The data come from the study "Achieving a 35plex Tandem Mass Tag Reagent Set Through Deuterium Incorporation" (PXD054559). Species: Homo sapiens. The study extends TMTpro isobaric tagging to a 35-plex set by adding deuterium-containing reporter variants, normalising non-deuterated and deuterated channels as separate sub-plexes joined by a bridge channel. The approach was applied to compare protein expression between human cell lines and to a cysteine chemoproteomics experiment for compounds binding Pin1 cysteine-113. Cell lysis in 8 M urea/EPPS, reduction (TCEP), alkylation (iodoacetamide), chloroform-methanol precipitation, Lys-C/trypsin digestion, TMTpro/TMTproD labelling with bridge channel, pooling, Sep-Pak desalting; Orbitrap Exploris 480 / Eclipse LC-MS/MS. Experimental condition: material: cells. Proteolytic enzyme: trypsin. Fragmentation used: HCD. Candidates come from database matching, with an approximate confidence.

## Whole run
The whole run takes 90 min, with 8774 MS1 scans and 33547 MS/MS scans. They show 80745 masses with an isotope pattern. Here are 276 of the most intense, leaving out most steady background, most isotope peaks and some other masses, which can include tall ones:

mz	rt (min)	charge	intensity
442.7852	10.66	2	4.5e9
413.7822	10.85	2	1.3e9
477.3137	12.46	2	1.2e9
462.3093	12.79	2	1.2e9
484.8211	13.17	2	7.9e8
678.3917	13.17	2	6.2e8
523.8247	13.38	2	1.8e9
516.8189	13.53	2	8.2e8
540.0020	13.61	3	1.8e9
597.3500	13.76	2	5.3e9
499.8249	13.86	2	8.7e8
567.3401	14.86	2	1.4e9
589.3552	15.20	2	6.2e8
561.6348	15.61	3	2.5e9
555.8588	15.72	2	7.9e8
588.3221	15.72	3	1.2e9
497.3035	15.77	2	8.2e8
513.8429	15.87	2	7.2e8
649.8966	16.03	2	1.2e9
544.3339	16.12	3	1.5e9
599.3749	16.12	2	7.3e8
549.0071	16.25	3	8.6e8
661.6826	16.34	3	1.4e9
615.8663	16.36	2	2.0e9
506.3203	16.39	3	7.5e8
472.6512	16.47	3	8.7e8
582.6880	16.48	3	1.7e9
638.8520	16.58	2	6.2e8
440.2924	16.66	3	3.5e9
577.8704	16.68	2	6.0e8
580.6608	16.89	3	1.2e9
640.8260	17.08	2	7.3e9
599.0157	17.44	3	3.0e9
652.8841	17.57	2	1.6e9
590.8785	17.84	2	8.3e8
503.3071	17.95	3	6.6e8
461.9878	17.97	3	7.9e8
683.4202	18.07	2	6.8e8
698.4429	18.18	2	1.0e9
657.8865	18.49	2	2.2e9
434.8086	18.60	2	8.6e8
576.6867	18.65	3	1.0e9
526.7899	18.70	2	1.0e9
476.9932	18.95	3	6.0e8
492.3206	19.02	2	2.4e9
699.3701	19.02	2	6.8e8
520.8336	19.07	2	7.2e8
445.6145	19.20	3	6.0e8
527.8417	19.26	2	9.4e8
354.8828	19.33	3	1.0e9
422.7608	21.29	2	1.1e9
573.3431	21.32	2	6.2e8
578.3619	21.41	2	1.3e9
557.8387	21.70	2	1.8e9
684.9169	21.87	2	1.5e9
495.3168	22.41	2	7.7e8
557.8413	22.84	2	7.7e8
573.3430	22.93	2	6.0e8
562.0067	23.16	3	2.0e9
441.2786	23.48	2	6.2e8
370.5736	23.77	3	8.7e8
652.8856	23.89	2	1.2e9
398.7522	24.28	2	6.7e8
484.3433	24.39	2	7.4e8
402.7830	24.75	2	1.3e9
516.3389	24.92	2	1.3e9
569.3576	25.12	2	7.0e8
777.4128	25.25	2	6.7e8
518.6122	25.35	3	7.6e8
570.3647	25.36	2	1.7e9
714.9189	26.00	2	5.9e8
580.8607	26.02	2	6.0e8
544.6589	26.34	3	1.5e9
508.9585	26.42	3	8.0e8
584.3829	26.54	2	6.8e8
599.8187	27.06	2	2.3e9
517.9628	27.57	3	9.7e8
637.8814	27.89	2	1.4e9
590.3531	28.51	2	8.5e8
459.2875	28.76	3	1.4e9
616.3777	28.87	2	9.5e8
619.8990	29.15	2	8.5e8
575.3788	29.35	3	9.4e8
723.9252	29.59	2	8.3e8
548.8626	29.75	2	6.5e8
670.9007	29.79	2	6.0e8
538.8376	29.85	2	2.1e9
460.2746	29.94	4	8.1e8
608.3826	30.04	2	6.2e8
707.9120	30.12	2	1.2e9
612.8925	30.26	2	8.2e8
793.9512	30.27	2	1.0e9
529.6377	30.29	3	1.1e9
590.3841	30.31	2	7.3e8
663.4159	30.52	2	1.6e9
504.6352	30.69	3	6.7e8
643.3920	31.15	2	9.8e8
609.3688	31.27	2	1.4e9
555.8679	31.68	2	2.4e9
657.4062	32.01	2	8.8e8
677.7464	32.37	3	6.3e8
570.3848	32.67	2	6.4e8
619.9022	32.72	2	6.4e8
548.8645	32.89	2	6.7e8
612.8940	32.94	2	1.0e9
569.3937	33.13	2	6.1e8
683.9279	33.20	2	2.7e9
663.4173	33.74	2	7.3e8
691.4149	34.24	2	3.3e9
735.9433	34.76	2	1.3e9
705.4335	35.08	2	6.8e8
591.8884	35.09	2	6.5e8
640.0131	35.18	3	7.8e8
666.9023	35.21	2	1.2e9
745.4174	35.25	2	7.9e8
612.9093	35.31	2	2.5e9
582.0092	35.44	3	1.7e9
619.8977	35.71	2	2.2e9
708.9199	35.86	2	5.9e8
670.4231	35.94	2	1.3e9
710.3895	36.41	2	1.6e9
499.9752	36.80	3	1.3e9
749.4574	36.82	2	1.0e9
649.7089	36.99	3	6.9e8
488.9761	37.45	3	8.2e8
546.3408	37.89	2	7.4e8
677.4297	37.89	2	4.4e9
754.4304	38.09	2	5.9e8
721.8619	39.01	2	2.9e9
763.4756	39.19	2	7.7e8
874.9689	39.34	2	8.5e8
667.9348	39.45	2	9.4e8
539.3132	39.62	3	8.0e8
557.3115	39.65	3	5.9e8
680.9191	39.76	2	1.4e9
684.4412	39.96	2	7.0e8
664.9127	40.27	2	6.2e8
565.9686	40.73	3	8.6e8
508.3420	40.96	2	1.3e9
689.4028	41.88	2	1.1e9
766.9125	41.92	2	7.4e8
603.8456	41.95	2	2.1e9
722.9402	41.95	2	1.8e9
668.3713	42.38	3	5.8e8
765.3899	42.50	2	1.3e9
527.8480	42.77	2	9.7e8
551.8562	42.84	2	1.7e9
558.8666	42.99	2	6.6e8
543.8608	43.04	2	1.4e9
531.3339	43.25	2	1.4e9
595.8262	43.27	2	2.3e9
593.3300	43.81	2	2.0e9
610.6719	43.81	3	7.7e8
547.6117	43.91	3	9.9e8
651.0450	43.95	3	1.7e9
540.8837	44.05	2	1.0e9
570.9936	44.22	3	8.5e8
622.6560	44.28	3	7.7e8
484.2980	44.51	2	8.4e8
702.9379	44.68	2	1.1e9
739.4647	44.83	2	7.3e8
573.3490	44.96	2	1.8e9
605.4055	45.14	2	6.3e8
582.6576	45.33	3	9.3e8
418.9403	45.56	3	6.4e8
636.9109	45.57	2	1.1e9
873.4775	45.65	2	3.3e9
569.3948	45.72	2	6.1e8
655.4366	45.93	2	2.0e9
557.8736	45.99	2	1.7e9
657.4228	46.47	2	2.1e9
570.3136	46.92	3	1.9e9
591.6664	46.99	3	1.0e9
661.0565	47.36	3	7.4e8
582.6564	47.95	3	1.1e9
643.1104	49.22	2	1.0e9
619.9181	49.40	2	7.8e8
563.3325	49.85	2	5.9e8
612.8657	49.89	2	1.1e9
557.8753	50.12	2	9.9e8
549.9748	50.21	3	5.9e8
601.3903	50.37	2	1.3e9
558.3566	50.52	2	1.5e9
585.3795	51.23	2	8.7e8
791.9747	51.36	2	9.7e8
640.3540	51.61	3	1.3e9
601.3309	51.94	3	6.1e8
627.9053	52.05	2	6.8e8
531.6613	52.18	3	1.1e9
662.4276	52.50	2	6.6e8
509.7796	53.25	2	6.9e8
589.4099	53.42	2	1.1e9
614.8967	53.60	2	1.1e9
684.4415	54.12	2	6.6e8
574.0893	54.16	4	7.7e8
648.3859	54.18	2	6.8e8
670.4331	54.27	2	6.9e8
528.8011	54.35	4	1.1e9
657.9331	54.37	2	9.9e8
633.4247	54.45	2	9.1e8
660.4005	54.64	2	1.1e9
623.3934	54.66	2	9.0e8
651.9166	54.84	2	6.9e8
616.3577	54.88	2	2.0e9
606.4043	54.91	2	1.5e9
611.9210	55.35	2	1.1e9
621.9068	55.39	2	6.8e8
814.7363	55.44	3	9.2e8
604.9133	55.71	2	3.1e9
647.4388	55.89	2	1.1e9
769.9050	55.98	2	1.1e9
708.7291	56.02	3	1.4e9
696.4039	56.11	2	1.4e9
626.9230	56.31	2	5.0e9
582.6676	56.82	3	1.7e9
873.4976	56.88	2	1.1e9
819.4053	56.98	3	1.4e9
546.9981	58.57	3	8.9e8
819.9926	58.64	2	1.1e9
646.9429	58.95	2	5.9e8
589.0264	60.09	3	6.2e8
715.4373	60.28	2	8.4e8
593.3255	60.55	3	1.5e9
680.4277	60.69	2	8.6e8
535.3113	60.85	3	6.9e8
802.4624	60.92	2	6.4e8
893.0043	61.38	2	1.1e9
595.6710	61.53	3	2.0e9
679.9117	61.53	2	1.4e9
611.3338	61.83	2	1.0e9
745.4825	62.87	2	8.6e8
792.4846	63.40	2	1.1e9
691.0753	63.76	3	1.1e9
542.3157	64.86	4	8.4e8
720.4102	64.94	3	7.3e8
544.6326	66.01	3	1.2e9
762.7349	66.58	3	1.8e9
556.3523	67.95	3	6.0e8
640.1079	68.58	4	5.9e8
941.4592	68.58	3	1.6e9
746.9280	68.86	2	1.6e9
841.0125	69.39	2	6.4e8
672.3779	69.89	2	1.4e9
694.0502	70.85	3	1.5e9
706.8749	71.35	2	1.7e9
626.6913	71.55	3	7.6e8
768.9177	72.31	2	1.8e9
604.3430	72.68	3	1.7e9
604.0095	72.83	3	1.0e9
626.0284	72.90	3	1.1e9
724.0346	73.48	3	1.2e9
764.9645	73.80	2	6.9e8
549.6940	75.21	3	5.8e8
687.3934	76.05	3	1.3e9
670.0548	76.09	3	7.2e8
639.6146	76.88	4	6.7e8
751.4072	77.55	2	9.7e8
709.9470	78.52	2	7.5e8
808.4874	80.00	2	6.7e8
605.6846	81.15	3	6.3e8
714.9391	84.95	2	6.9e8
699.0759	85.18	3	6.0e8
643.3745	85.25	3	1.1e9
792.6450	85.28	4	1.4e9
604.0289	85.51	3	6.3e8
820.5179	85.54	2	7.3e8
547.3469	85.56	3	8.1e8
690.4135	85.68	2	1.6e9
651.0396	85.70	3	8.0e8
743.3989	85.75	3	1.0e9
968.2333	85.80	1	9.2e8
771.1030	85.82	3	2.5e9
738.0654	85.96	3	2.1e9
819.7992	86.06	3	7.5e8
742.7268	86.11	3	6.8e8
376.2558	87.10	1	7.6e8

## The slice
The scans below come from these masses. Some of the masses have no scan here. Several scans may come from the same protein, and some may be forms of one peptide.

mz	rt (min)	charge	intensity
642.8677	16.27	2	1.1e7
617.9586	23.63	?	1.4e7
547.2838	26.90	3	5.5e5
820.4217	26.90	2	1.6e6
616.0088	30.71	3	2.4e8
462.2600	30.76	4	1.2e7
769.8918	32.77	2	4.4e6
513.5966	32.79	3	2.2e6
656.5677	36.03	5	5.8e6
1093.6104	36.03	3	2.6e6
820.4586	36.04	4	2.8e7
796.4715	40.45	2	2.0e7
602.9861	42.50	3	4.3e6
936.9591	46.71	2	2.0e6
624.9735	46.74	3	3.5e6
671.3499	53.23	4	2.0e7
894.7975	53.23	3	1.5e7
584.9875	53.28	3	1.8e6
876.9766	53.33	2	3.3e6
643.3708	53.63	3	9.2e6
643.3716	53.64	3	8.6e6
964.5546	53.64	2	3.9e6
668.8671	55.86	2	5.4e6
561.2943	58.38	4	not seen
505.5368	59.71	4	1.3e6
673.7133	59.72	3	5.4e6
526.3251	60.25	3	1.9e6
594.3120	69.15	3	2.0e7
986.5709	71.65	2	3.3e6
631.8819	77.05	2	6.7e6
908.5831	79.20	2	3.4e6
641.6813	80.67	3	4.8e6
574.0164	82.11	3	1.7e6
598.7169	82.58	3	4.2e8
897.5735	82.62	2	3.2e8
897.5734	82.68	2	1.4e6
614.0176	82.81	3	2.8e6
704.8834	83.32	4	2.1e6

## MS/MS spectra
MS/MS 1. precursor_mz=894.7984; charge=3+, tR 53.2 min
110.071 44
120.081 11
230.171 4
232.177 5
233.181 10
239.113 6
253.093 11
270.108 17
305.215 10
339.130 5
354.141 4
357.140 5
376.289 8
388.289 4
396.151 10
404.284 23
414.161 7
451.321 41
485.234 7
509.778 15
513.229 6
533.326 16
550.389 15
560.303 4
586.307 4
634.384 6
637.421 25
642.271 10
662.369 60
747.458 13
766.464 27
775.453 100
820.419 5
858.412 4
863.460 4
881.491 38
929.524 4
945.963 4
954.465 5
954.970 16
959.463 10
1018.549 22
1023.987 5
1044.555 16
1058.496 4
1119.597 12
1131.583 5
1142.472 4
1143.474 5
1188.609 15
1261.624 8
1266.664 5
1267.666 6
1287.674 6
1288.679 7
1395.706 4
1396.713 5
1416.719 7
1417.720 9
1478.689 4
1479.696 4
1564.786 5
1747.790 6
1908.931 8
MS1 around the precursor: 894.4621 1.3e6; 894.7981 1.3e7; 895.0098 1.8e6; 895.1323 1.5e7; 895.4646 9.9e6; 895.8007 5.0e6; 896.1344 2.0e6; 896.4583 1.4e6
Sequence: [TMTpro]-VEELPGDSGVEFTHDESVK[TMTpro]
How sure: 0.99
From: F-box only protein 2 (FBXO2, Q9UK22)
Ion assignments: b4 775.453; b3 662.369; Imm-H 110.071; y1 451.321; y5 881.491; y4 766.464; y3 637.421; b1 404.284; y6 1018.549; int(PGD) 270.108; b2 533.326; b7 1044.555; y6^2 509.778; b9 1188.609; y2 550.389; a4 747.458; y7 1119.597; Imm-F 120.081; int(HD) 253.093; intact tag 305.215; b11+i 1417.720; a1 376.289; b11 1416.719; int(PGDSG) 414.161; b10+i 1288.679; int(TH) 239.113; y8+i 1267.666; int(PGDSGV) 513.229; b10 1287.674; y8 1266.664; y9+i 1396.713; y15^2 954.465; int(PGDS) 357.140; b8 1131.583; y7^2 560.303; int(THD) 354.141; y15-NH3^2 945.963; b6 929.524; y9 1395.706

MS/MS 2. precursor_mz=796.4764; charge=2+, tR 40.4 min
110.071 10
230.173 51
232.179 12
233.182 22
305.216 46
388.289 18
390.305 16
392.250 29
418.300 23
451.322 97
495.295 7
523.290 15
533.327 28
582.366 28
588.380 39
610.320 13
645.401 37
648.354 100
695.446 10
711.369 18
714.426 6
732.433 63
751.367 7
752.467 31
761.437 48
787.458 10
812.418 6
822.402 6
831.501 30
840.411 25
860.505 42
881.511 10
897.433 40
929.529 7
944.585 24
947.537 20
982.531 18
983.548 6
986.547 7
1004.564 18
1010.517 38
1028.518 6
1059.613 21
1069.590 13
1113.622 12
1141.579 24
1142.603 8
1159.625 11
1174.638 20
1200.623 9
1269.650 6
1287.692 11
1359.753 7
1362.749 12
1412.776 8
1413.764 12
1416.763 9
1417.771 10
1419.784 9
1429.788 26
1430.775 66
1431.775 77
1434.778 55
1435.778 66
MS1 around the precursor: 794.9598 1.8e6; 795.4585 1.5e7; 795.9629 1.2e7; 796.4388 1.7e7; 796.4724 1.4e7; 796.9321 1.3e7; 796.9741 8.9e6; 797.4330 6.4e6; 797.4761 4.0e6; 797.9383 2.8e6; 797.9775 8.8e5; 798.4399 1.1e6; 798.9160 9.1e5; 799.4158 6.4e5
Sequence: [TMTpro]-IDDIVSGHK[TMTpro]
How sure: 0.90
From: T-complex protein 1 subunit gamma (CCT3, P49368)
Ion assignments: b3 648.354; y1 451.322; y4 732.433; b4 761.437; intact tag 305.216; b5 860.505; y2 588.380; y3 645.401; y5 831.501; b2 533.327; y6 944.585; b1 418.300; y7 1059.613; b6 947.537; y8 1174.638; b7 1004.564; a1 390.305; Imm-H 110.071; parent-H2O^2 787.458; b6-H2O 929.529; b7-H2O 986.547; y4-H2O 714.426

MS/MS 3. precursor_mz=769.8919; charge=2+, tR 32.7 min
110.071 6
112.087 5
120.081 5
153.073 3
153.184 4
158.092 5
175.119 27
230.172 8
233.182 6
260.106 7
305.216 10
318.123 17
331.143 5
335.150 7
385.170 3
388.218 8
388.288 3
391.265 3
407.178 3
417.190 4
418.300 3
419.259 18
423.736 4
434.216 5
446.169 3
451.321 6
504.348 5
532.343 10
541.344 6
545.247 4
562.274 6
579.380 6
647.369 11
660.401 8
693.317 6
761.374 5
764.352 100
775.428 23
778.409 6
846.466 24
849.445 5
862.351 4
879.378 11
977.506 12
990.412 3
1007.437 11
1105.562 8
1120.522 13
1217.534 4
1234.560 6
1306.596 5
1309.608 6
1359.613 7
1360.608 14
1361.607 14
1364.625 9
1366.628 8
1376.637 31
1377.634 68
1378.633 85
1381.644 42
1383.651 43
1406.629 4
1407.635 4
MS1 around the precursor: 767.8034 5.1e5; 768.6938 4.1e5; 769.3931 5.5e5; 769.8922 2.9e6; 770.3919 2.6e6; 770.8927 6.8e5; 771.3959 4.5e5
Sequence: [TMTpro]-NLQDAMQVC[Carbamidomethyl]R
How sure: 0.99
From: T-complex protein 1 subunit gamma (CCT3, P49368)
Ion assignments: y6 764.352; y1 175.119; b5 846.466; b4 775.428; b1 419.259; y2-NH3 318.123; y9 1120.522; b6 977.506; y8 1007.437; y7 879.378; b2 532.343; intact tag 305.216; b7 1105.562; b3 660.401; int(MQ) 260.106; y2 335.150; y5 693.317; y4 562.274; y1-NH3 158.092; int(AMQ) 331.143; parent-NH3^2 761.374; a2 504.348; y3 434.216; Imm-R-NH3 112.087; y4-NH3 545.247; y7-NH3 862.351; y3-NH3 417.190; a1 391.265; int(QDAM) 446.169; y8-NH3 990.412

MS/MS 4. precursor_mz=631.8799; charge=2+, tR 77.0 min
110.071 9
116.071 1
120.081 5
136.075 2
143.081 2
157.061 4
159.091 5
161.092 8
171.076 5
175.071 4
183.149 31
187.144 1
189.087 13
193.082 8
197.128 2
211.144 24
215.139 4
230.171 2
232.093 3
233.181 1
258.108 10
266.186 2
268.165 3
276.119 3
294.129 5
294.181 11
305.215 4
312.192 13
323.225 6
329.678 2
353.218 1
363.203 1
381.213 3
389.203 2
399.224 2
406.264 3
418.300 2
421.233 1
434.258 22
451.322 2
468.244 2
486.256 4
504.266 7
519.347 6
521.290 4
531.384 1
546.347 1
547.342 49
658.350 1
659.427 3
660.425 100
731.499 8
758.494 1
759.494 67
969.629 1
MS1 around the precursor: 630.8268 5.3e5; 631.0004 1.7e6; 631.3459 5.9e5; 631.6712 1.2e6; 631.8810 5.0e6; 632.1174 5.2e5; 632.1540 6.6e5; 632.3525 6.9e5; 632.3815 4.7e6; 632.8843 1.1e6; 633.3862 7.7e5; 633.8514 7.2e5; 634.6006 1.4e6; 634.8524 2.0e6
Sequence: [TMTpro]-ELLVPLTSS
How sure: 0.99
From: Prefoldin subunit 5 (PFDN5, Q99471)
Ion assignments: b3 660.425; b4 759.494; b2 547.342; int(PL-CO) 183.149; int(PL) 211.144; b1 434.258; int(TS) 189.087; int(PLT) 312.192; int(PLT-H2O) 294.181; y2 193.082; a4 731.499; int(TS-CO) 161.092; y5 504.266; a2 519.347; y3 294.129; int(TS-H2O) 171.076; int(LT) 215.139; y5-H2O 486.256; y2-H2O 175.071; intact tag 305.215; a1 406.264; y3-H2O 276.119; y4-H2O 389.203; int(PLTS) 399.224; int(VP) 197.128; b6 969.629; int(LT-CO) 187.144

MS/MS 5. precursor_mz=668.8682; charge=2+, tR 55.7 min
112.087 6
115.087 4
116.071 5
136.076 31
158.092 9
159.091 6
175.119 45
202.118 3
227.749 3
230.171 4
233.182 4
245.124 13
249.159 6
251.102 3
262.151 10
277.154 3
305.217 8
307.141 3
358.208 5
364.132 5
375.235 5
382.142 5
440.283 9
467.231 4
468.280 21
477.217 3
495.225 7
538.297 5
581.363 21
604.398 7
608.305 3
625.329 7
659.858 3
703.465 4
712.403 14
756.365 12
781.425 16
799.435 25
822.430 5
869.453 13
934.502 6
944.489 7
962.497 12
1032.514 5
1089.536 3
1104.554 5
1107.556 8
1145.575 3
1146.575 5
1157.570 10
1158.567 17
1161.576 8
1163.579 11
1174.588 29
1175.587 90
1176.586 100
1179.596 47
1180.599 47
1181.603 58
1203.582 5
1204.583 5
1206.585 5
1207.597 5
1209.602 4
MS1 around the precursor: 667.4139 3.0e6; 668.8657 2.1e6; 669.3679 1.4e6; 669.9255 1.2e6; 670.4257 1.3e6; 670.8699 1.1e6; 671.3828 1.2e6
Sequence: [TMTpro]-YIMSYISR
How sure: 0.99
From: Unconventional myosin-Ie (MYO1E, Q12965)
Ion assignments: y1 175.119; Imm-Y 136.076; b4 799.435; b1 468.280; b2 581.363; b4-H2O 781.425; b3 712.403; y7 869.453; y2-NH3 245.124; b5 962.497; y6 756.365; y2 262.151; y1-NH3 158.092; a1 440.283; intact tag 305.217; y5 625.329; int(IMSY) 495.225; b5-H2O 944.489; Imm-R-NH3 112.087; a5 934.502; y3-NH3 358.208; int(MSY) 382.142; y3 375.235; int(MSY-H2O) 364.132; y4 538.297; parent-H2O^2 659.858; y5-NH3 608.305

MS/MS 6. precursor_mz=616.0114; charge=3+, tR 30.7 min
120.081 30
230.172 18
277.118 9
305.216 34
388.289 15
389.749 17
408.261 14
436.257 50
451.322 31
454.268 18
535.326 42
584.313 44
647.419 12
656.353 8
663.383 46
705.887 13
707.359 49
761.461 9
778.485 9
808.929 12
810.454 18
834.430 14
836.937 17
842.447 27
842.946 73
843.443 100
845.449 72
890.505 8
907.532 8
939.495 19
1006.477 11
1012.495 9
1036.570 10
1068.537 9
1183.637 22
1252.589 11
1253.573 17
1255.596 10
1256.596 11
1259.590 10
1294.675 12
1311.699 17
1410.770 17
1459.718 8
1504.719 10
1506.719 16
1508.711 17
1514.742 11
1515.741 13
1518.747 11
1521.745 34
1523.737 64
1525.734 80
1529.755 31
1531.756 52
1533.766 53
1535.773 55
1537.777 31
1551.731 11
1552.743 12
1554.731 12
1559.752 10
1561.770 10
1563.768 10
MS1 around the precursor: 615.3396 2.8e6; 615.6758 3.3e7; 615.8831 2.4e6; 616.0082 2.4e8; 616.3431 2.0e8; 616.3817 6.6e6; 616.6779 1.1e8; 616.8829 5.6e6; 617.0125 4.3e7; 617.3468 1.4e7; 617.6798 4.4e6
Sequence: [TMTpro]-MVQFEENGRK[TMTpro]
How sure: 0.99
From: T-complex protein 1 subunit gamma (CCT3, P49368)
Ion assignments: b1 436.257; b3 663.383; b2 535.326; intact tag 305.216; y1 451.322; Imm-F 120.081; y7 1183.637; b5 939.495; y5^2 454.268; b4 810.454; y9 1410.770; y8 1311.699; y4^2 389.749; a1 408.261; y9^2 705.887; y3-NH3 647.419; y8-NH3 1294.675; y6 1036.570; y4 778.485; b6 1068.537; y4-NH3 761.461; y5-NH3 890.505; y5 907.532; y8^2 656.353

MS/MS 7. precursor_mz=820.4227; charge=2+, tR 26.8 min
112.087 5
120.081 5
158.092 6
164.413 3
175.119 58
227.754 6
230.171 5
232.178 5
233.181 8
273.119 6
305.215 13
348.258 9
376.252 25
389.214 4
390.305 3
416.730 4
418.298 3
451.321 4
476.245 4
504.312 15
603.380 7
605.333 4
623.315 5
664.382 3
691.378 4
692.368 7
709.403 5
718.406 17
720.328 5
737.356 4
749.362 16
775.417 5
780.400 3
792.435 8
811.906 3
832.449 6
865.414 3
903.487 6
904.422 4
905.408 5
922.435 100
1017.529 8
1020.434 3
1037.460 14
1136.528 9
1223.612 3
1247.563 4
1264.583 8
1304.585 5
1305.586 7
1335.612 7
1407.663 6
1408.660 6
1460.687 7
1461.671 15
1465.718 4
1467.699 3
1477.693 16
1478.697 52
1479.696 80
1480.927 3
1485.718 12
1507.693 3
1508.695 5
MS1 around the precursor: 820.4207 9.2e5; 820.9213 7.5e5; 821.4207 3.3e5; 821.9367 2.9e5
Sequence: [TMTpro]-AQVDGGANFSVDR
How sure: 0.99
From: Oxygen-dependent coproporphyrinogen-III oxidase, mitochondrial (CPOX, P36551)
Ion assignments: y9 922.435; y1 175.119; b1 376.252; b4 718.406; b2 504.312; y10 1037.460; intact tag 305.215; y11 1136.528; a1 348.258; y12 1264.583; b8 1017.529; b3 603.380; b6 832.449; b7 903.487; y2-NH3 273.119; y1-NH3 158.092; y6-NH3 720.328; b5 775.417; Imm-F 120.081; y5 623.315; y9-NH3 905.408; Imm-R-NH3 112.087; y6 737.356; y4 476.245; y9-H2O 904.422; y12-NH3 1247.563; b12 1465.718; y3 389.214; y10-NH3 1020.434; parent-NH3^2 811.906; y8 865.414

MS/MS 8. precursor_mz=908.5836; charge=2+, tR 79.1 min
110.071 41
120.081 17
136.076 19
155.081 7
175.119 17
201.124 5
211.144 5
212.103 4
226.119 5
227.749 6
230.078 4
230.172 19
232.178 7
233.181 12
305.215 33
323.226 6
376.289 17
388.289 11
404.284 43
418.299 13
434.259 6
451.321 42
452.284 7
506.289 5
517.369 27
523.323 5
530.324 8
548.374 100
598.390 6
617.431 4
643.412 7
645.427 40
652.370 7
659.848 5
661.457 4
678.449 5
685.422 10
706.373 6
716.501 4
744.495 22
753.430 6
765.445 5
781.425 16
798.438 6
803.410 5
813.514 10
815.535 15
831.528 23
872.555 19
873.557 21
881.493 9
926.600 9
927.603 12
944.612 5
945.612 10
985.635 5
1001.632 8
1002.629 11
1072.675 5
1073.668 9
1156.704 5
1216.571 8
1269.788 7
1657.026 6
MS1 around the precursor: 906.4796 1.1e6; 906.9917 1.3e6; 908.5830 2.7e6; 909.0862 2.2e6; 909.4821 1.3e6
Sequence: [TMTpro]-VLQVSIGPGLPK[TMTpro]
How sure: 0.99
From: Unconventional myosin-Ie (MYO1E, Q12965)
Ion assignments: y2 548.374; b1 404.284; y1 451.321; b3 645.427; intact tag 305.215; b2 517.369; b5 831.528; b4 744.495; y6 872.555; a1 376.289; y5 815.535; b5-H2O 813.514; b6-H2O 926.600; b7 1001.632; int(GP) 155.081; y8 1072.675; int(LP) 211.144; y7 985.635; int(SI) 201.124; b6 944.612; y3 661.457; a3 617.431; int(GPG) 212.103; a4 716.501

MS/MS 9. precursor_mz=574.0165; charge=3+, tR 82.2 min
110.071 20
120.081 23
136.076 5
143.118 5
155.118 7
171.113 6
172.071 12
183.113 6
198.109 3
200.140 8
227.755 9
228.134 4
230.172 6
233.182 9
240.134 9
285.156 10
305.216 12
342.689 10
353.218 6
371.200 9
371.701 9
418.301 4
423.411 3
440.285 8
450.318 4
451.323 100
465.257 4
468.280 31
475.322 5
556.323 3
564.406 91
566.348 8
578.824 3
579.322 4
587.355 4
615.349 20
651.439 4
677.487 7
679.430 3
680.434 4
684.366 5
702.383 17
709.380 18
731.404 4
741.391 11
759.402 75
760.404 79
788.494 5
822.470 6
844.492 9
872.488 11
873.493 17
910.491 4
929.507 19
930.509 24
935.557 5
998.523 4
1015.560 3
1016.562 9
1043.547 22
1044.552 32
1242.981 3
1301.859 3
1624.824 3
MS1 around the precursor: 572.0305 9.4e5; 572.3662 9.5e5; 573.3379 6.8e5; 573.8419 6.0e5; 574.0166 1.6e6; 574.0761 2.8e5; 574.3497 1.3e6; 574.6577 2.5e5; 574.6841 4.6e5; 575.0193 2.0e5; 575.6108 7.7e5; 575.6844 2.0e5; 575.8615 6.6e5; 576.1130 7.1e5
Sequence: [TMTpro]-YFSGLGNIIK[TMTpro]
How sure: 0.99
From: Endonuclease 8-like 2 (NEIL2, Q969S2)
Ion assignments: y1 451.323; y2 564.406; b4 759.402; b1 468.280; Imm-F 120.081; b7 1043.547; b2 615.349; b6 929.507; b3 702.383; intact tag 305.216; int(GN) 172.071; b4-H2O 741.391; b5 872.488; int(LGN) 285.156; a5 844.492; a1 440.285; int(NI-CO) 200.140; y3 677.487; int(GL) 171.113; b3-H2O 684.366; int(GL-CO) 143.118; Imm-Y 136.076; int(NI) 228.134; a2 587.355; a4 731.404; a7 1015.560

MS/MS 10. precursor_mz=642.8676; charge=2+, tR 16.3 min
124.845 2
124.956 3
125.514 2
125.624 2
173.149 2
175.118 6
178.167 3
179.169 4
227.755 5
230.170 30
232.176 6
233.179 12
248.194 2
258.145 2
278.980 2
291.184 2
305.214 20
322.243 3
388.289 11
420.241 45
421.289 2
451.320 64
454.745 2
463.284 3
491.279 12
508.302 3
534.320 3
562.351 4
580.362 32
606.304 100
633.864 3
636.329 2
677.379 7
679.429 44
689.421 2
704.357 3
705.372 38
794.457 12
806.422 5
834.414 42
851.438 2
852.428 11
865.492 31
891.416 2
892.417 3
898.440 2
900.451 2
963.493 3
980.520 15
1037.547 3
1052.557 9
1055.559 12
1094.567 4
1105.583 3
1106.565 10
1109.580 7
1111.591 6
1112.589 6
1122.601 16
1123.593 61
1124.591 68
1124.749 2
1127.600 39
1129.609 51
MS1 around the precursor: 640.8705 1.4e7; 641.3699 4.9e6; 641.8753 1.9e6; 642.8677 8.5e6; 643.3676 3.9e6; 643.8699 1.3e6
Sequence: unidentified

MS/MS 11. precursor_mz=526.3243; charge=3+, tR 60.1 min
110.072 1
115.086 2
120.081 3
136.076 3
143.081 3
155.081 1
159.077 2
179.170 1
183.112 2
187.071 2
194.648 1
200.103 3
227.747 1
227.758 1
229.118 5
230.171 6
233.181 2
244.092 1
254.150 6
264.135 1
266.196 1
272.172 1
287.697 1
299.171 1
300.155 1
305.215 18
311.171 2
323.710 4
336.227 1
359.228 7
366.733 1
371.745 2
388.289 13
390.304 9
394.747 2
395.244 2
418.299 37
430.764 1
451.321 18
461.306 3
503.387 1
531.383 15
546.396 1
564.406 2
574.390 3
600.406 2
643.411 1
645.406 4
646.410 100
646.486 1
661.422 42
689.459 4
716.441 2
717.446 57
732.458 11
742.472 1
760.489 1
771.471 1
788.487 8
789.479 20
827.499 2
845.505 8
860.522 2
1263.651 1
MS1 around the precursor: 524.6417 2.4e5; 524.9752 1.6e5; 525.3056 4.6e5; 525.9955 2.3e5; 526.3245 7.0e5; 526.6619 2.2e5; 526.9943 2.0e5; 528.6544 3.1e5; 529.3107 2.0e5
Sequence: [TMTpro]-ILDAAGAN[Ammonia-loss]LK[TMTpro]
How sure: 0.75
Could also be: none of these (prob. 0.25)
From: Glyoxylate reductase/hydroxypyruvate reductase (GRHPR, Q9UBQ7), if the peptide is right
Ion assignments: b3 646.410; b4 717.446; y3 661.422; b1 418.299; y5 789.479; y1 451.321; intact tag 305.215; b2 531.383; y4 732.458; a1 390.304; b6 845.505; b5 788.487; int(LD) 229.118; int(AA) 143.081; int(AAG) 200.103; y6 860.522; int(DA-CO) 159.077; int(DA) 187.071; y2 564.406; y5^2 395.244; b6-H2O 827.499; int(AA-CO) 115.086; y4^2 366.733; y2-H2O 546.396; a5 760.489; y3-H2O 643.411; int(LDA) 300.155; y6^2 430.764; a2 503.387

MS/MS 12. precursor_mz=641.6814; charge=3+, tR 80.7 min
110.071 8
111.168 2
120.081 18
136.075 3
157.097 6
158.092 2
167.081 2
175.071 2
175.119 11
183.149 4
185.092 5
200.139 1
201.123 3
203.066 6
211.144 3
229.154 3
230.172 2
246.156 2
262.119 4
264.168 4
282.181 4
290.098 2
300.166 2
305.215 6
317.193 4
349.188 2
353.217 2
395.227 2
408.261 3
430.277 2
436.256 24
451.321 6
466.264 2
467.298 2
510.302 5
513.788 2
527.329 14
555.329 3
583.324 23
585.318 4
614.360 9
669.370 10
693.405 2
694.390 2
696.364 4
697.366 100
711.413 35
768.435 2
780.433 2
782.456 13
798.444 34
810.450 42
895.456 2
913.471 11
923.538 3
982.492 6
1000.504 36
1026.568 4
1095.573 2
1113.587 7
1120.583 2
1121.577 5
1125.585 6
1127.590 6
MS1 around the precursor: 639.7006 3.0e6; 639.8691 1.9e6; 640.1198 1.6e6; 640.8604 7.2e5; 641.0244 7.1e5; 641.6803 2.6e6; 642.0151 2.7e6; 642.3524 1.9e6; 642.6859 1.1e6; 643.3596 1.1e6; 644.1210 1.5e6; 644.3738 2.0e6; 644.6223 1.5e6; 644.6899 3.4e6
Sequence: [TMTpro]-MFNIISDSPSPIAAR
How sure: 0.99
From: Ras GTPase-activating protein 1 (RASA1, P20936)
Ion assignments: b3 697.366; b4 810.450; y10 1000.504; y7 711.413; y8 798.444; b1 436.256; b2 583.324; Imm-F 120.081; y5 527.329; a4 782.456; y9 913.471; y1 175.119; a3 669.370; y6 614.360; y11 1113.587; y10-H2O 982.492; b7 1125.585; int(SD) 203.066; intact tag 305.215; int(SP-CO) 157.097; int(SP) 185.092; y5-NH3 510.302; int(FN) 262.119; int(PI-CO) 183.149; y5^2 264.168; y3 317.193; int(PIA) 282.181; a1 408.261; int(PI) 211.144; int(IS) 201.123; b5 923.538; a2 555.329; y7-NH3 694.390; y3-NH3 300.166; y1-NH3 158.092; y2 246.156; int(PSPI) 395.227; int(SDS) 290.098; y8-H2O 780.433; int(SD-CO) 175.071; y7-H2O 693.405; y11-H2O 1095.573; int(PIAA) 353.217; y4 430.277; y9-H2O 895.456; int(PSPIA) 466.264; int(SP-H2O) 167.081

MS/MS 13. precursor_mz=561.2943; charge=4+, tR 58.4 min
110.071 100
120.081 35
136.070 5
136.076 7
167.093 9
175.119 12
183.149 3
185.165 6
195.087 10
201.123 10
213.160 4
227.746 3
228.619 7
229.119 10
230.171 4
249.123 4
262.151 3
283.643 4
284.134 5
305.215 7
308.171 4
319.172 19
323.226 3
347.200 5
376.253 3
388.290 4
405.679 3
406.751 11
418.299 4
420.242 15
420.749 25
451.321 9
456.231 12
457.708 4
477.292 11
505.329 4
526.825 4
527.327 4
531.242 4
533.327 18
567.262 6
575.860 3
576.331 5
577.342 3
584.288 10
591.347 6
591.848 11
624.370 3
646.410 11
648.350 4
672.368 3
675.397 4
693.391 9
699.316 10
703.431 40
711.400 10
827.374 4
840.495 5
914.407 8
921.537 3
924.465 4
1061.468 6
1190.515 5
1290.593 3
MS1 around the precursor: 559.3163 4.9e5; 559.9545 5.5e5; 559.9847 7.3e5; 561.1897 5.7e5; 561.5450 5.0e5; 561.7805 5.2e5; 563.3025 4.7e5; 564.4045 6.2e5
Sequence: [TMTpro]-DLIGHIVEFSQDQHGSR
How sure: 0.99
From: Pumilio homolog 2 (PUM2, Q8TB72)
Ion assignments: Imm-H 110.071; b4 703.431; Imm-F 120.081; b5^2 420.749; y3 319.172; b2 533.327; b1 420.242; y1 175.119; y4 456.231; b6^2 477.292; b3 646.410; int(VE-CO) 201.123; y6 699.316; y5 584.288; int(VE) 229.119; int(GH) 195.087; int(GH-CO) 167.093; y8 914.407; y4^2 228.619; intact tag 305.215; y5-NH3 567.262; int(IV-CO) 185.165; b8^2 591.347; y9 1061.468; y5-NH3^2 284.134; b5 840.495; y10 1190.515; b7^2+i 527.327; y8^2 457.708; b7^2 526.825; int(IV) 213.160; y9^2 531.242; y5-H2O^2 283.643; int(IGH) 308.171; y7 827.374; a2 505.329; y2 262.151; y7-NH3^2 405.679

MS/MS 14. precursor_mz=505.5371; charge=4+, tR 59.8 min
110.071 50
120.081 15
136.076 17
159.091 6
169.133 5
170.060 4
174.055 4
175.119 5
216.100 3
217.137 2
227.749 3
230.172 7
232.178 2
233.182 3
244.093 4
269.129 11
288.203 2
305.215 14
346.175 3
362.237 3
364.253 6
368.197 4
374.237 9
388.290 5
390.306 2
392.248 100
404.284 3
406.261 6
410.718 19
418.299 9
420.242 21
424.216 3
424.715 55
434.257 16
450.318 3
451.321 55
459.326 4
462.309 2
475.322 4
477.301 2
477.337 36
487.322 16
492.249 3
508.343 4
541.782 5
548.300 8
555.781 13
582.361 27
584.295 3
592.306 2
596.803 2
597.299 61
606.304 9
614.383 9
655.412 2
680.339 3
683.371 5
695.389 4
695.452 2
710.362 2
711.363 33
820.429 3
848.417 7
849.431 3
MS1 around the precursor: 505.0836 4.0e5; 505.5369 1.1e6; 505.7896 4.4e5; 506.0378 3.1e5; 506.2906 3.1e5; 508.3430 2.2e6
Sequence: [TMTpro]-ENYHYVTILMK[TMTpro]
How sure: 0.99
From: Nucleotide triphosphate diphosphatase NUDT15 (NUDT15, Q9NV35)
Ion assignments: b7-H2O^2 597.299; b4^2 424.715; y1 451.321; Imm-H 110.071; b3 711.363; y2 582.361; Imm-Y 136.076; b1 434.257; intact tag 305.215; b6^2 555.781; b7^2 606.304; b2 548.300; b4 848.417; a1 406.261; a3 683.371; a4 820.429

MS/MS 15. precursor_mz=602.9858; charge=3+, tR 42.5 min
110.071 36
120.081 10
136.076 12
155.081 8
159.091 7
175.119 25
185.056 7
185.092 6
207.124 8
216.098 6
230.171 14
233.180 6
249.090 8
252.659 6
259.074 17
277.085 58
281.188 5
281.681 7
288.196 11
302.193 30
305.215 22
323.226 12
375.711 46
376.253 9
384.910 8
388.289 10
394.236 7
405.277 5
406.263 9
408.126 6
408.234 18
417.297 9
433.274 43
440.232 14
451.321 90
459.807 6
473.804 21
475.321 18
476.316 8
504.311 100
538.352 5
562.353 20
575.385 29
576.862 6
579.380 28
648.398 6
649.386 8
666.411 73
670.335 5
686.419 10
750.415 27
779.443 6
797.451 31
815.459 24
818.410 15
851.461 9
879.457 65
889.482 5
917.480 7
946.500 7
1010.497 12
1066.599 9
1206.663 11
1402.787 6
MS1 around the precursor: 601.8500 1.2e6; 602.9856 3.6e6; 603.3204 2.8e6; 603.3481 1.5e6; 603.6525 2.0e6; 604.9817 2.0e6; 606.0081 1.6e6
Sequence: [TMTpro]-QAVM[Oxidation]EMMSQK[TMTpro]
How sure: 0.99
From: Prefoldin subunit 5 (PFDN5, Q99471)
Ion assignments: b2 504.311; y1 451.321; y3 666.411; b5 879.457; int(M[Oxidation]E) 277.085; b1 433.274; y4 797.451; a3 575.385; y2 579.380; b4 750.415; b5-CH4SO 815.459; intact tag 305.215; y2-NH3 562.353; int(M[Oxidation]E-H2O) 259.074; b6 1010.497; b4-CH4SO 686.419; a5 851.461; y3-NH3 649.386; a2 476.316; int(M[Oxidation]E-CO) 249.090; y2-NH3^2 281.681; b6-CH4SO 946.500; int(M[Oxidation]EM) 408.126; int(SQ) 216.098; y3-H2O 648.398; y4-H2O 779.443; a1 405.277

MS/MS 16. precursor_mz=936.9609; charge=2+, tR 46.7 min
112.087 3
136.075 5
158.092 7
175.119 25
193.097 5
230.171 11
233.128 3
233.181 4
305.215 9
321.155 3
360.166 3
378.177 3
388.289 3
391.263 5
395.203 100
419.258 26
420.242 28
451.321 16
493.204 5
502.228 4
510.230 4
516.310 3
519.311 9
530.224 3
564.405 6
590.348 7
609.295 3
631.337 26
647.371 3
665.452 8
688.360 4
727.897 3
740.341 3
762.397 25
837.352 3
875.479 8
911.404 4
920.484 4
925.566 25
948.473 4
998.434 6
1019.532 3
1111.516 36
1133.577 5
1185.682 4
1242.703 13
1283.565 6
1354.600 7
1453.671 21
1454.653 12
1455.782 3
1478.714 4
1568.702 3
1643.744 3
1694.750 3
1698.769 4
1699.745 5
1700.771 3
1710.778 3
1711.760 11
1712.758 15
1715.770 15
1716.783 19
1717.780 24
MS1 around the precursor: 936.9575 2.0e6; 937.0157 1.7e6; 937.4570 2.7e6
Sequence: [TMTpro]-DVAGDISGNMVDGYR
How sure: 0.99
From: Discoidin, CUB and LCCL domain-containing protein 1 (DCBLD1, Q8N8Z6)
Ion assignments: y3 395.203; y10 1111.516; b1 420.242; b5 762.397; y1 175.119; y14 1453.671; b2 519.311; intact tag 305.215; b6 875.479; b3 590.348; y13 1354.600; y1-NH3 158.092; y12 1283.565; y9 998.434; Imm-Y 136.075; b9 1133.577; y4-NH3 493.204; y8 911.404; y4 510.230; b12 1478.714; y3-NH3 378.177; y2-NH3 321.155; b4 647.371; Imm-R-NH3 112.087; b8 1019.532; y6 740.341; y5 609.295; y7-NH3 837.352

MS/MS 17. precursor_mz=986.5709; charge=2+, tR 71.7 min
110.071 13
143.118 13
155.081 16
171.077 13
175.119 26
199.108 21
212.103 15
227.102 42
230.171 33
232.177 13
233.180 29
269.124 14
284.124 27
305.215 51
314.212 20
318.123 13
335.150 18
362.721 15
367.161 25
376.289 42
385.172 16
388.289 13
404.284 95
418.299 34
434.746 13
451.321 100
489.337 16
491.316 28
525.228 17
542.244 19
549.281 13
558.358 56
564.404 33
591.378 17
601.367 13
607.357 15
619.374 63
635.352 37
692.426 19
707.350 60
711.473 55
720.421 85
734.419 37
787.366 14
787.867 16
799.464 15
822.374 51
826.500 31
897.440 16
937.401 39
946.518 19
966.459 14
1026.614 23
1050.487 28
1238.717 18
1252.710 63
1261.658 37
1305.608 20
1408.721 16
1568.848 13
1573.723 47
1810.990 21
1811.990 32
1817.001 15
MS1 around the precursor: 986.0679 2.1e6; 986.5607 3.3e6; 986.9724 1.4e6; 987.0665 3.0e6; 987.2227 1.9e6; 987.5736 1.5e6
Sequence: [TMTpro]-VSQTPESLDFLK[TMTpro]
How sure: 0.99
From: Unconventional myosin-Ie (MYO1E, Q12965)
Ion assignments: y1 451.321; b1 404.284; b4 720.421; y8 1252.710; b3 619.374; y3 711.473; intact tag 305.215; a1 376.289; int(PE) 227.102; b9 1261.658; y2 564.404; y4 826.500; b2 491.316; y6 1026.614; int(TP) 199.108; b6 946.518; a4 692.426; int(PESLD) 542.244; a3 591.378; b10 1408.721; b5-H2O 799.464; y11 1568.848; b3-H2O 601.367

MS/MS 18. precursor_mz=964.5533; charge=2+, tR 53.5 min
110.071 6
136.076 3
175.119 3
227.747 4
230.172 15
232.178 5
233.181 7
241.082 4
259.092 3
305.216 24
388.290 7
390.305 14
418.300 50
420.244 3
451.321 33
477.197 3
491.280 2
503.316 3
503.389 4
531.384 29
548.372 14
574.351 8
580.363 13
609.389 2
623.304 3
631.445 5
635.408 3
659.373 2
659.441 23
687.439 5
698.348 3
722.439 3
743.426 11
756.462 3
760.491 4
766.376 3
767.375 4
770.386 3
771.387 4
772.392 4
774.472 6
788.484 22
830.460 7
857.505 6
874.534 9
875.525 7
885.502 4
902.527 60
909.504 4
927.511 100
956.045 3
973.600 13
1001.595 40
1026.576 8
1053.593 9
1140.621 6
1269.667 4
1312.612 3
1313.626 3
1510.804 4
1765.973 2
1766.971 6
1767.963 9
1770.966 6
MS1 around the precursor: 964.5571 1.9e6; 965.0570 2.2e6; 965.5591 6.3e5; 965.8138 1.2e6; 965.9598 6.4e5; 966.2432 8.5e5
Sequence: [TMTpro]-LLQENVPSYEK[TMTpro]
How sure: 0.99
From: GPI ethanolamine phosphate transferase 2, catalytic subunit (PIGG, Q5H8A4)
Ion assignments: y5 927.511; b5 902.527; b1 418.300; b6 1001.595; y1 451.321; b2 531.384; intact tag 305.216; b3 659.441; b4 788.484; a1 390.305; y2 580.363; a6 973.600; y3 743.426; a5 874.534; y6 1026.576; y4 830.460; y7 1140.621; a3 631.445; y5-H2O 909.504; a4 760.491; y8 1269.667; a2 503.389; y10 1510.804; b5-NH3 885.502; parent-NH3^2 956.045; Imm-Y 136.076; int(PSYE) 477.197

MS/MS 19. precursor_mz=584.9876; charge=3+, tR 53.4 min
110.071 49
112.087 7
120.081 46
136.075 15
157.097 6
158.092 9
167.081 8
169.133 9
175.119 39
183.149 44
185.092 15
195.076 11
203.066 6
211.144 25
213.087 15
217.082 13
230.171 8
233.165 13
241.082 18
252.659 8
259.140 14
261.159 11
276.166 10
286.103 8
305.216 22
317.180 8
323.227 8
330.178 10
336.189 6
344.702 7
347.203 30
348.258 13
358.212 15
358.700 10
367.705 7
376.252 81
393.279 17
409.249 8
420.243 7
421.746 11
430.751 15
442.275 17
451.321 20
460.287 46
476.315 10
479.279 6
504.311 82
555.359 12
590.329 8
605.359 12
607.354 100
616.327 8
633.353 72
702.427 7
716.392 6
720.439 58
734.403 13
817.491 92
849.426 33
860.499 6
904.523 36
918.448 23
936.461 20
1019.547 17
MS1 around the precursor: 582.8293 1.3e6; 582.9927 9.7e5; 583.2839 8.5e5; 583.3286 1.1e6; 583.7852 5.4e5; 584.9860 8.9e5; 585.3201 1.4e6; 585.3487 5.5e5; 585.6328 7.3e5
Sequence: [TMTpro]-AQETDSPLFLATR
How sure: 0.99
From: Exportin-4 (XPO4, Q9C0E2)
Ion assignments: y5 607.354; y7 817.491; b2 504.311; b1 376.252; b3 633.353; y6 720.439; y4 460.287; Imm-F 120.081; int(PL-CO) 183.149; y1 175.119; y8 904.523; b5 849.426; y3 347.203; int(PL) 211.144; b6-H2O 918.448; intact tag 305.216; b6 936.461; y9 1019.547; y4-H2O 442.275; int(PLF) 358.212; int(SP) 185.092; y2-NH3 259.140; b4 734.403; int(TD) 217.082; int(LF-CO) 233.165; a1 348.258; a3 605.359; int(LF) 261.159; y3-NH3 330.178; a2 476.315; y2 276.166; y1-NH3 158.092; int(SP-H2O) 167.081; b3-NH3 616.327; y7^2 409.249; y5-NH3 590.329; y6-H2O 702.427; Imm-R-NH3 112.087; int(DS) 203.066; int(SP-CO) 157.097; b4-H2O 716.392

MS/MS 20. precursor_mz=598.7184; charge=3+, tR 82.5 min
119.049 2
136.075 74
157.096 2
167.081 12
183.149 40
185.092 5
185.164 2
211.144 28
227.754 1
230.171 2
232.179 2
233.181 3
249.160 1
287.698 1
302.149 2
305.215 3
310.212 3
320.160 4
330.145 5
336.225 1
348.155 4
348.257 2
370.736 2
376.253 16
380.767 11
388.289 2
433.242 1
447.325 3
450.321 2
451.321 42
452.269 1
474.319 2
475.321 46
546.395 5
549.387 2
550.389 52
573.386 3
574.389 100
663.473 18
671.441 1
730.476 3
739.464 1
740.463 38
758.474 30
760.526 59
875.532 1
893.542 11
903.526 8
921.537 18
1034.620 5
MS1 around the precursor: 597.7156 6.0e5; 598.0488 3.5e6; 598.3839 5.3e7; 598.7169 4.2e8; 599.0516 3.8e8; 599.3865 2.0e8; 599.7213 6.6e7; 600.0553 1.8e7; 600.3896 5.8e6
Sequence: [TMTpro]-AVVPSYIPLVK[TMTpro]
How sure: 0.99
From: Oxygen-dependent coproporphyrinogen-III oxidase, mitochondrial (CPOX, P36551)
Ion assignments: b3 574.389; Imm-Y 136.075; y4 760.526; y2 550.389; b2 475.321; y1 451.321; int(IP-CO) 183.149; b5-H2O 740.463; b5 758.474; int(IP) 211.144; y3 663.473; b6 921.537; b1 376.253; int(PS-H2O) 167.081; y4^2 380.767; a6 893.542; b6-H2O 903.526; b7 1034.620; int(PSY-H2O) 330.145; a3 546.395; int(PS) 185.092; int(PSY) 348.155; a5 730.476; a2 447.325; intact tag 305.215; int(PLV) 310.212; int(PS-CO) 157.096; a1 348.257; b4 671.441

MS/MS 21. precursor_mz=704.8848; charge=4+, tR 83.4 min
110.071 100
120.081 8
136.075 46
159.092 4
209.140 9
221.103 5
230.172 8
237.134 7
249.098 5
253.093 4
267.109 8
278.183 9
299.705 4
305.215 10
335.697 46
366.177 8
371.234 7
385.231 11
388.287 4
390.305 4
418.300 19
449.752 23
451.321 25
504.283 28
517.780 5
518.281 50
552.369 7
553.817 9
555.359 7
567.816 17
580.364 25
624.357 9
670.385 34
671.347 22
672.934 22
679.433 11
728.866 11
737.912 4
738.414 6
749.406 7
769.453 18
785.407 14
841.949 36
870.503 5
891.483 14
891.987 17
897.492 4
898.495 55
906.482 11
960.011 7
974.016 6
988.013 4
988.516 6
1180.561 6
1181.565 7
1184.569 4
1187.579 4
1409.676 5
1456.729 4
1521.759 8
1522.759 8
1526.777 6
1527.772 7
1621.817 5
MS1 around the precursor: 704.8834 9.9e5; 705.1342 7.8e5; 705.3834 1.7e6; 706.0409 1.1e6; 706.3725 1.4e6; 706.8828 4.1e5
Sequence: [TMTpro]-LHDVEHVLIDVGTGYYVEK[TMTpro] with a sodium ion in place of a proton (+21.982 Da); the site is not settled
How sure: 0.90
From: Prefoldin subunit 5 (PFDN5, Q99471)
Ion assignments: Imm-H 110.071; b5 898.495; b6^2 518.281; Imm-Y 136.075; b3^2 335.697; y12^2 841.949; b3 670.385; y1 451.321; y2 580.364; b5^2 449.752; b1 418.300; b4 769.453; y13^2+i 891.987; b7^2 567.816; y11^2 785.407; y13^2 891.483; b14^2 906.482; y10^2 728.866; b4^2 385.231; y3 679.433; intact tag 305.215; b8^2 624.357; b2^2 278.183; int(HV-CO) 209.140; int(EH) 267.109; int(VEH) 366.177; int(HV) 237.134; b2 555.359; b10^2 749.406; y14^2 960.011; b15^2+i 988.516; a5 870.503; int(EH-H2O) 249.098; b15^2 988.013; a1 390.305; int(HD) 253.093; y10 1456.729

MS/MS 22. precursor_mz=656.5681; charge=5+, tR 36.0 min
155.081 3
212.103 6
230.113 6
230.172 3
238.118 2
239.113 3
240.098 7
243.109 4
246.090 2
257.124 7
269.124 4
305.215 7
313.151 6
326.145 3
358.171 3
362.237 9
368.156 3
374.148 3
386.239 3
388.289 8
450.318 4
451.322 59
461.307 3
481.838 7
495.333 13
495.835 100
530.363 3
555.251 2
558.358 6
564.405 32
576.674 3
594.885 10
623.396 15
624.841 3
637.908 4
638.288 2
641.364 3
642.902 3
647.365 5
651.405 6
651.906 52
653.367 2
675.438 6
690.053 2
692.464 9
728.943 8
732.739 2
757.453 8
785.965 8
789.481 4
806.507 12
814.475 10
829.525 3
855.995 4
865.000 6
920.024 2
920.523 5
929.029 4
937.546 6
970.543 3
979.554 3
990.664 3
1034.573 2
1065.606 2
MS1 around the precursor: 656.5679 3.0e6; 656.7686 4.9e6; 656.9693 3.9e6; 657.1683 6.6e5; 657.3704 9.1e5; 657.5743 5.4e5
Sequence: [TMTpro]-GPVK[TMTpro]PTGGPGGGGTQTQQQMNQLK[TMTpro]
How sure: 0.99
From: Probable ATP-dependent RNA helicase DDX6 (DDX6, P26196)
Ion assignments: b4^2 495.835; y1 451.322; b8^2 651.906; y2 564.405; b7^2 623.396; y4 806.507; b13^2 814.475; b6^2 594.885; y3 692.464; b1 362.237; b11^2 757.453; b10^2 728.943; b12^2 785.965; int(QQ) 257.124; intact tag 305.215; b3 558.358; b14^2 865.000; int(GGP) 212.103; y5 937.546; int(TQ) 230.113; y3-NH3 675.438; int(PTGG) 313.151; y5-NH3 920.523; b15^2 929.029; y4-NH3 789.481; int(NQ) 243.109; int(GGPG) 269.124; b14-H2O^2 855.995; b4 990.664; a3 530.363; b8-H2O^2 642.902; int(QTQ) 358.171; b16-H2O^2 970.543; int(PGGGG) 326.145; int(QMN) 374.148; b16^2 979.554; int(GP) 155.081; b15-H2O^2 920.024; y6 1065.606; int(MN) 246.090; b17-H2O^2 1034.573

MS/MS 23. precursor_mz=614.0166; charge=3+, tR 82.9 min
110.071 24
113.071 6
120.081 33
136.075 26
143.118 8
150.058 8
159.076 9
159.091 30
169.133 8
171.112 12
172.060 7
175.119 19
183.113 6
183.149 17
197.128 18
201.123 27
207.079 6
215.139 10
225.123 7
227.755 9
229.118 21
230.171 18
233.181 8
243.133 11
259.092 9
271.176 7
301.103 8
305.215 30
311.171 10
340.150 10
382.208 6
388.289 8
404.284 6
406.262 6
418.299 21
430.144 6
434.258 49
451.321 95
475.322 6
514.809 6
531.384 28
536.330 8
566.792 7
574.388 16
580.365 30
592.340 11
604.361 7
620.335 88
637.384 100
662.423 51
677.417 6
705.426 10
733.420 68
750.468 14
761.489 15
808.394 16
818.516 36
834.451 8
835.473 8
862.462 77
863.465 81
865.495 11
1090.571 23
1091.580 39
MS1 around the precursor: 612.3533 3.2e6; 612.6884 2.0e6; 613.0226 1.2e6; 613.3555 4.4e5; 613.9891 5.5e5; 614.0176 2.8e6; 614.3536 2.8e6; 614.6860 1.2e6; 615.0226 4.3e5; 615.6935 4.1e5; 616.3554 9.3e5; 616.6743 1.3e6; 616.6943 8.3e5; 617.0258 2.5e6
Sequence: [TMTpro]-EWLEIDLGEK[TMTpro]
How sure: 0.99
From: Discoidin, CUB and LCCL domain-containing protein 1 (DCBLD1, Q8N8Z6)
Ion assignments: y3 637.384; y1 451.321; b2 620.335; b4+i 863.465; b4 862.462; b3 733.420; b1 434.258; intact tag 305.215; Imm-W 159.091; y2 580.365; int(ID-CO) 201.123; b6 1090.571; int(ID) 229.118; y4 750.468; int(LG) 171.112; a2 592.340; int(LE) 243.133; y5 865.495; int(LE-CO) 215.139; a3 705.426; int(LG-CO) 143.118; int(LE-H2O) 225.123; a1 406.262

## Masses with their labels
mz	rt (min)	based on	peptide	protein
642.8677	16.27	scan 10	not assigned	-
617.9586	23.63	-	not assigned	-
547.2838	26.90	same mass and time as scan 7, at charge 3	[TMTpro]-AQVDGGANFSVDR	CPOX
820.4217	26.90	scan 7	[TMTpro]-AQVDGGANFSVDR	CPOX
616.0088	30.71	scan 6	[TMTpro]-MVQFEENGRK[TMTpro]	CCT3
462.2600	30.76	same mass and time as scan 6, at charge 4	[TMTpro]-MVQFEENGRK[TMTpro]	CCT3
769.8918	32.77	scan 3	[TMTpro]-NLQDAMQVC[Carbamidomethyl]R	CCT3
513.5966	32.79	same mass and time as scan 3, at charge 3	[TMTpro]-NLQDAMQVC[Carbamidomethyl]R	CCT3
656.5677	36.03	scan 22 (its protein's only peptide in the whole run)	[TMTpro]-GPVK[TMTpro]PTGGPGGGGTQTQQQMNQLK[TMTpro]	DDX6 (rests on one peptide)
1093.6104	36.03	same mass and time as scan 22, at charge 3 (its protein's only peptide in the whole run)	[TMTpro]-GPVK[TMTpro]PTGGPGGGGTQTQQQMNQLK[TMTpro]	DDX6 (rests on one peptide)
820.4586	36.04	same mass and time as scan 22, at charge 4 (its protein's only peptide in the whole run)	[TMTpro]-GPVK[TMTpro]PTGGPGGGGTQTQQQMNQLK[TMTpro]	DDX6 (rests on one peptide)
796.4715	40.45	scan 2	[TMTpro]-IDDIVSGHK[TMTpro]	CCT3
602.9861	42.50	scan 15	[TMTpro]-QAVM[Oxidation]EMMSQK[TMTpro]	PFDN5
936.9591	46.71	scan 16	[TMTpro]-DVAGDISGNMVDGYR	DCBLD1
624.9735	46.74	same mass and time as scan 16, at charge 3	[TMTpro]-DVAGDISGNMVDGYR	DCBLD1
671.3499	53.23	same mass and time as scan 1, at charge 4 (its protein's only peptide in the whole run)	[TMTpro]-VEELPGDSGVEFTHDESVK[TMTpro]	FBXO2 (rests on one peptide)
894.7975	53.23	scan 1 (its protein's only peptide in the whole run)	[TMTpro]-VEELPGDSGVEFTHDESVK[TMTpro]	FBXO2 (rests on one peptide)
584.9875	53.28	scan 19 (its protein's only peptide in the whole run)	[TMTpro]-AQETDSPLFLATR	XPO4 (rests on one peptide)
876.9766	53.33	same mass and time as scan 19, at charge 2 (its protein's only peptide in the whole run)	[TMTpro]-AQETDSPLFLATR	XPO4 (rests on one peptide)
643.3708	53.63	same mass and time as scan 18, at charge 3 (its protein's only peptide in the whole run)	[TMTpro]-LLQENVPSYEK[TMTpro]	PIGG (rests on one peptide)
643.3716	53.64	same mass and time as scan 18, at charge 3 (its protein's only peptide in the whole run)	[TMTpro]-LLQENVPSYEK[TMTpro]	PIGG (rests on one peptide)
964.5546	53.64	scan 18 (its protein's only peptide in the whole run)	[TMTpro]-LLQENVPSYEK[TMTpro]	PIGG (rests on one peptide)
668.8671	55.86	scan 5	[TMTpro]-YIMSYISR	MYO1E
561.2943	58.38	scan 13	[TMTpro]-DLIGHIVEFSQDQHGSR	PUM2
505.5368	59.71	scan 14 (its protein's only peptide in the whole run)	[TMTpro]-ENYHYVTILMK[TMTpro]	NUDT15 (rests on one peptide)
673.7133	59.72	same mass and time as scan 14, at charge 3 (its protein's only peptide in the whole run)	[TMTpro]-ENYHYVTILMK[TMTpro]	NUDT15 (rests on one peptide)
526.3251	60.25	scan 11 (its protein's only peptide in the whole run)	[TMTpro]-ILDAAGAN[Ammonia-loss]LK[TMTpro] (uncertain)	GRHPR, if the peptide is right (rests on one peptide)
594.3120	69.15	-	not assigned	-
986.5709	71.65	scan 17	[TMTpro]-VSQTPESLDFLK[TMTpro]	MYO1E
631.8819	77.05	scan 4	[TMTpro]-ELLVPLTSS	PFDN5
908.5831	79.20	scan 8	[TMTpro]-VLQVSIGPGLPK[TMTpro]	MYO1E
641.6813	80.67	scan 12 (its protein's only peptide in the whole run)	[TMTpro]-MFNIISDSPSPIAAR	RASA1 (rests on one peptide)
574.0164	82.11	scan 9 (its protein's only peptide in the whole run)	[TMTpro]-YFSGLGNIIK[TMTpro]	NEIL2 (rests on one peptide)
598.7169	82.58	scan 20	[TMTpro]-AVVPSYIPLVK[TMTpro]	CPOX
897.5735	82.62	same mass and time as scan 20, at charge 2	[TMTpro]-AVVPSYIPLVK[TMTpro]	CPOX
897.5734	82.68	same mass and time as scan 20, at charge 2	[TMTpro]-AVVPSYIPLVK[TMTpro]	CPOX
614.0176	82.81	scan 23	[TMTpro]-EWLEIDLGEK[TMTpro]	DCBLD1
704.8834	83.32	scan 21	[TMTpro]-LHDVEHVLIDVGTGYYVEK[TMTpro], carrying a sodium ion in place of a proton (+21.982 Da) at an undetermined site	PFDN5

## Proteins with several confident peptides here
- Scans 2, 3 and 6: 3 peptides of T-complex protein 1 subunit gamma (CCT3, P49368). These scans cover residues 182-191, 390-399 and 519-527 of its 545 residues.
- Scans 4, 15 and 21: 3 peptides of Prefoldin subunit 5 (PFDN5, Q99471). These scans cover residues 61-69, 76-94 and 129-138 of its 154 residues.
- Scans 5, 8 and 17: 3 peptides of Unconventional myosin-Ie (MYO1E, Q12965). These scans cover residues 124-131, 915-926 and 1008-1019 of its 1108 residues.
- Scans 7 and 20: 2 peptides of Oxygen-dependent coproporphyrinogen-III oxidase, mitochondrial (CPOX, P36551). These scans cover residues 168-180 and 360-370 of its 454 residues.
- Scans 16 and 23: 2 peptides of Discoidin, CUB and LCCL domain-containing protein 1 (DCBLD1, Q8N8Z6). These scans cover residues 180-194 and 312-321 of its 715 residues.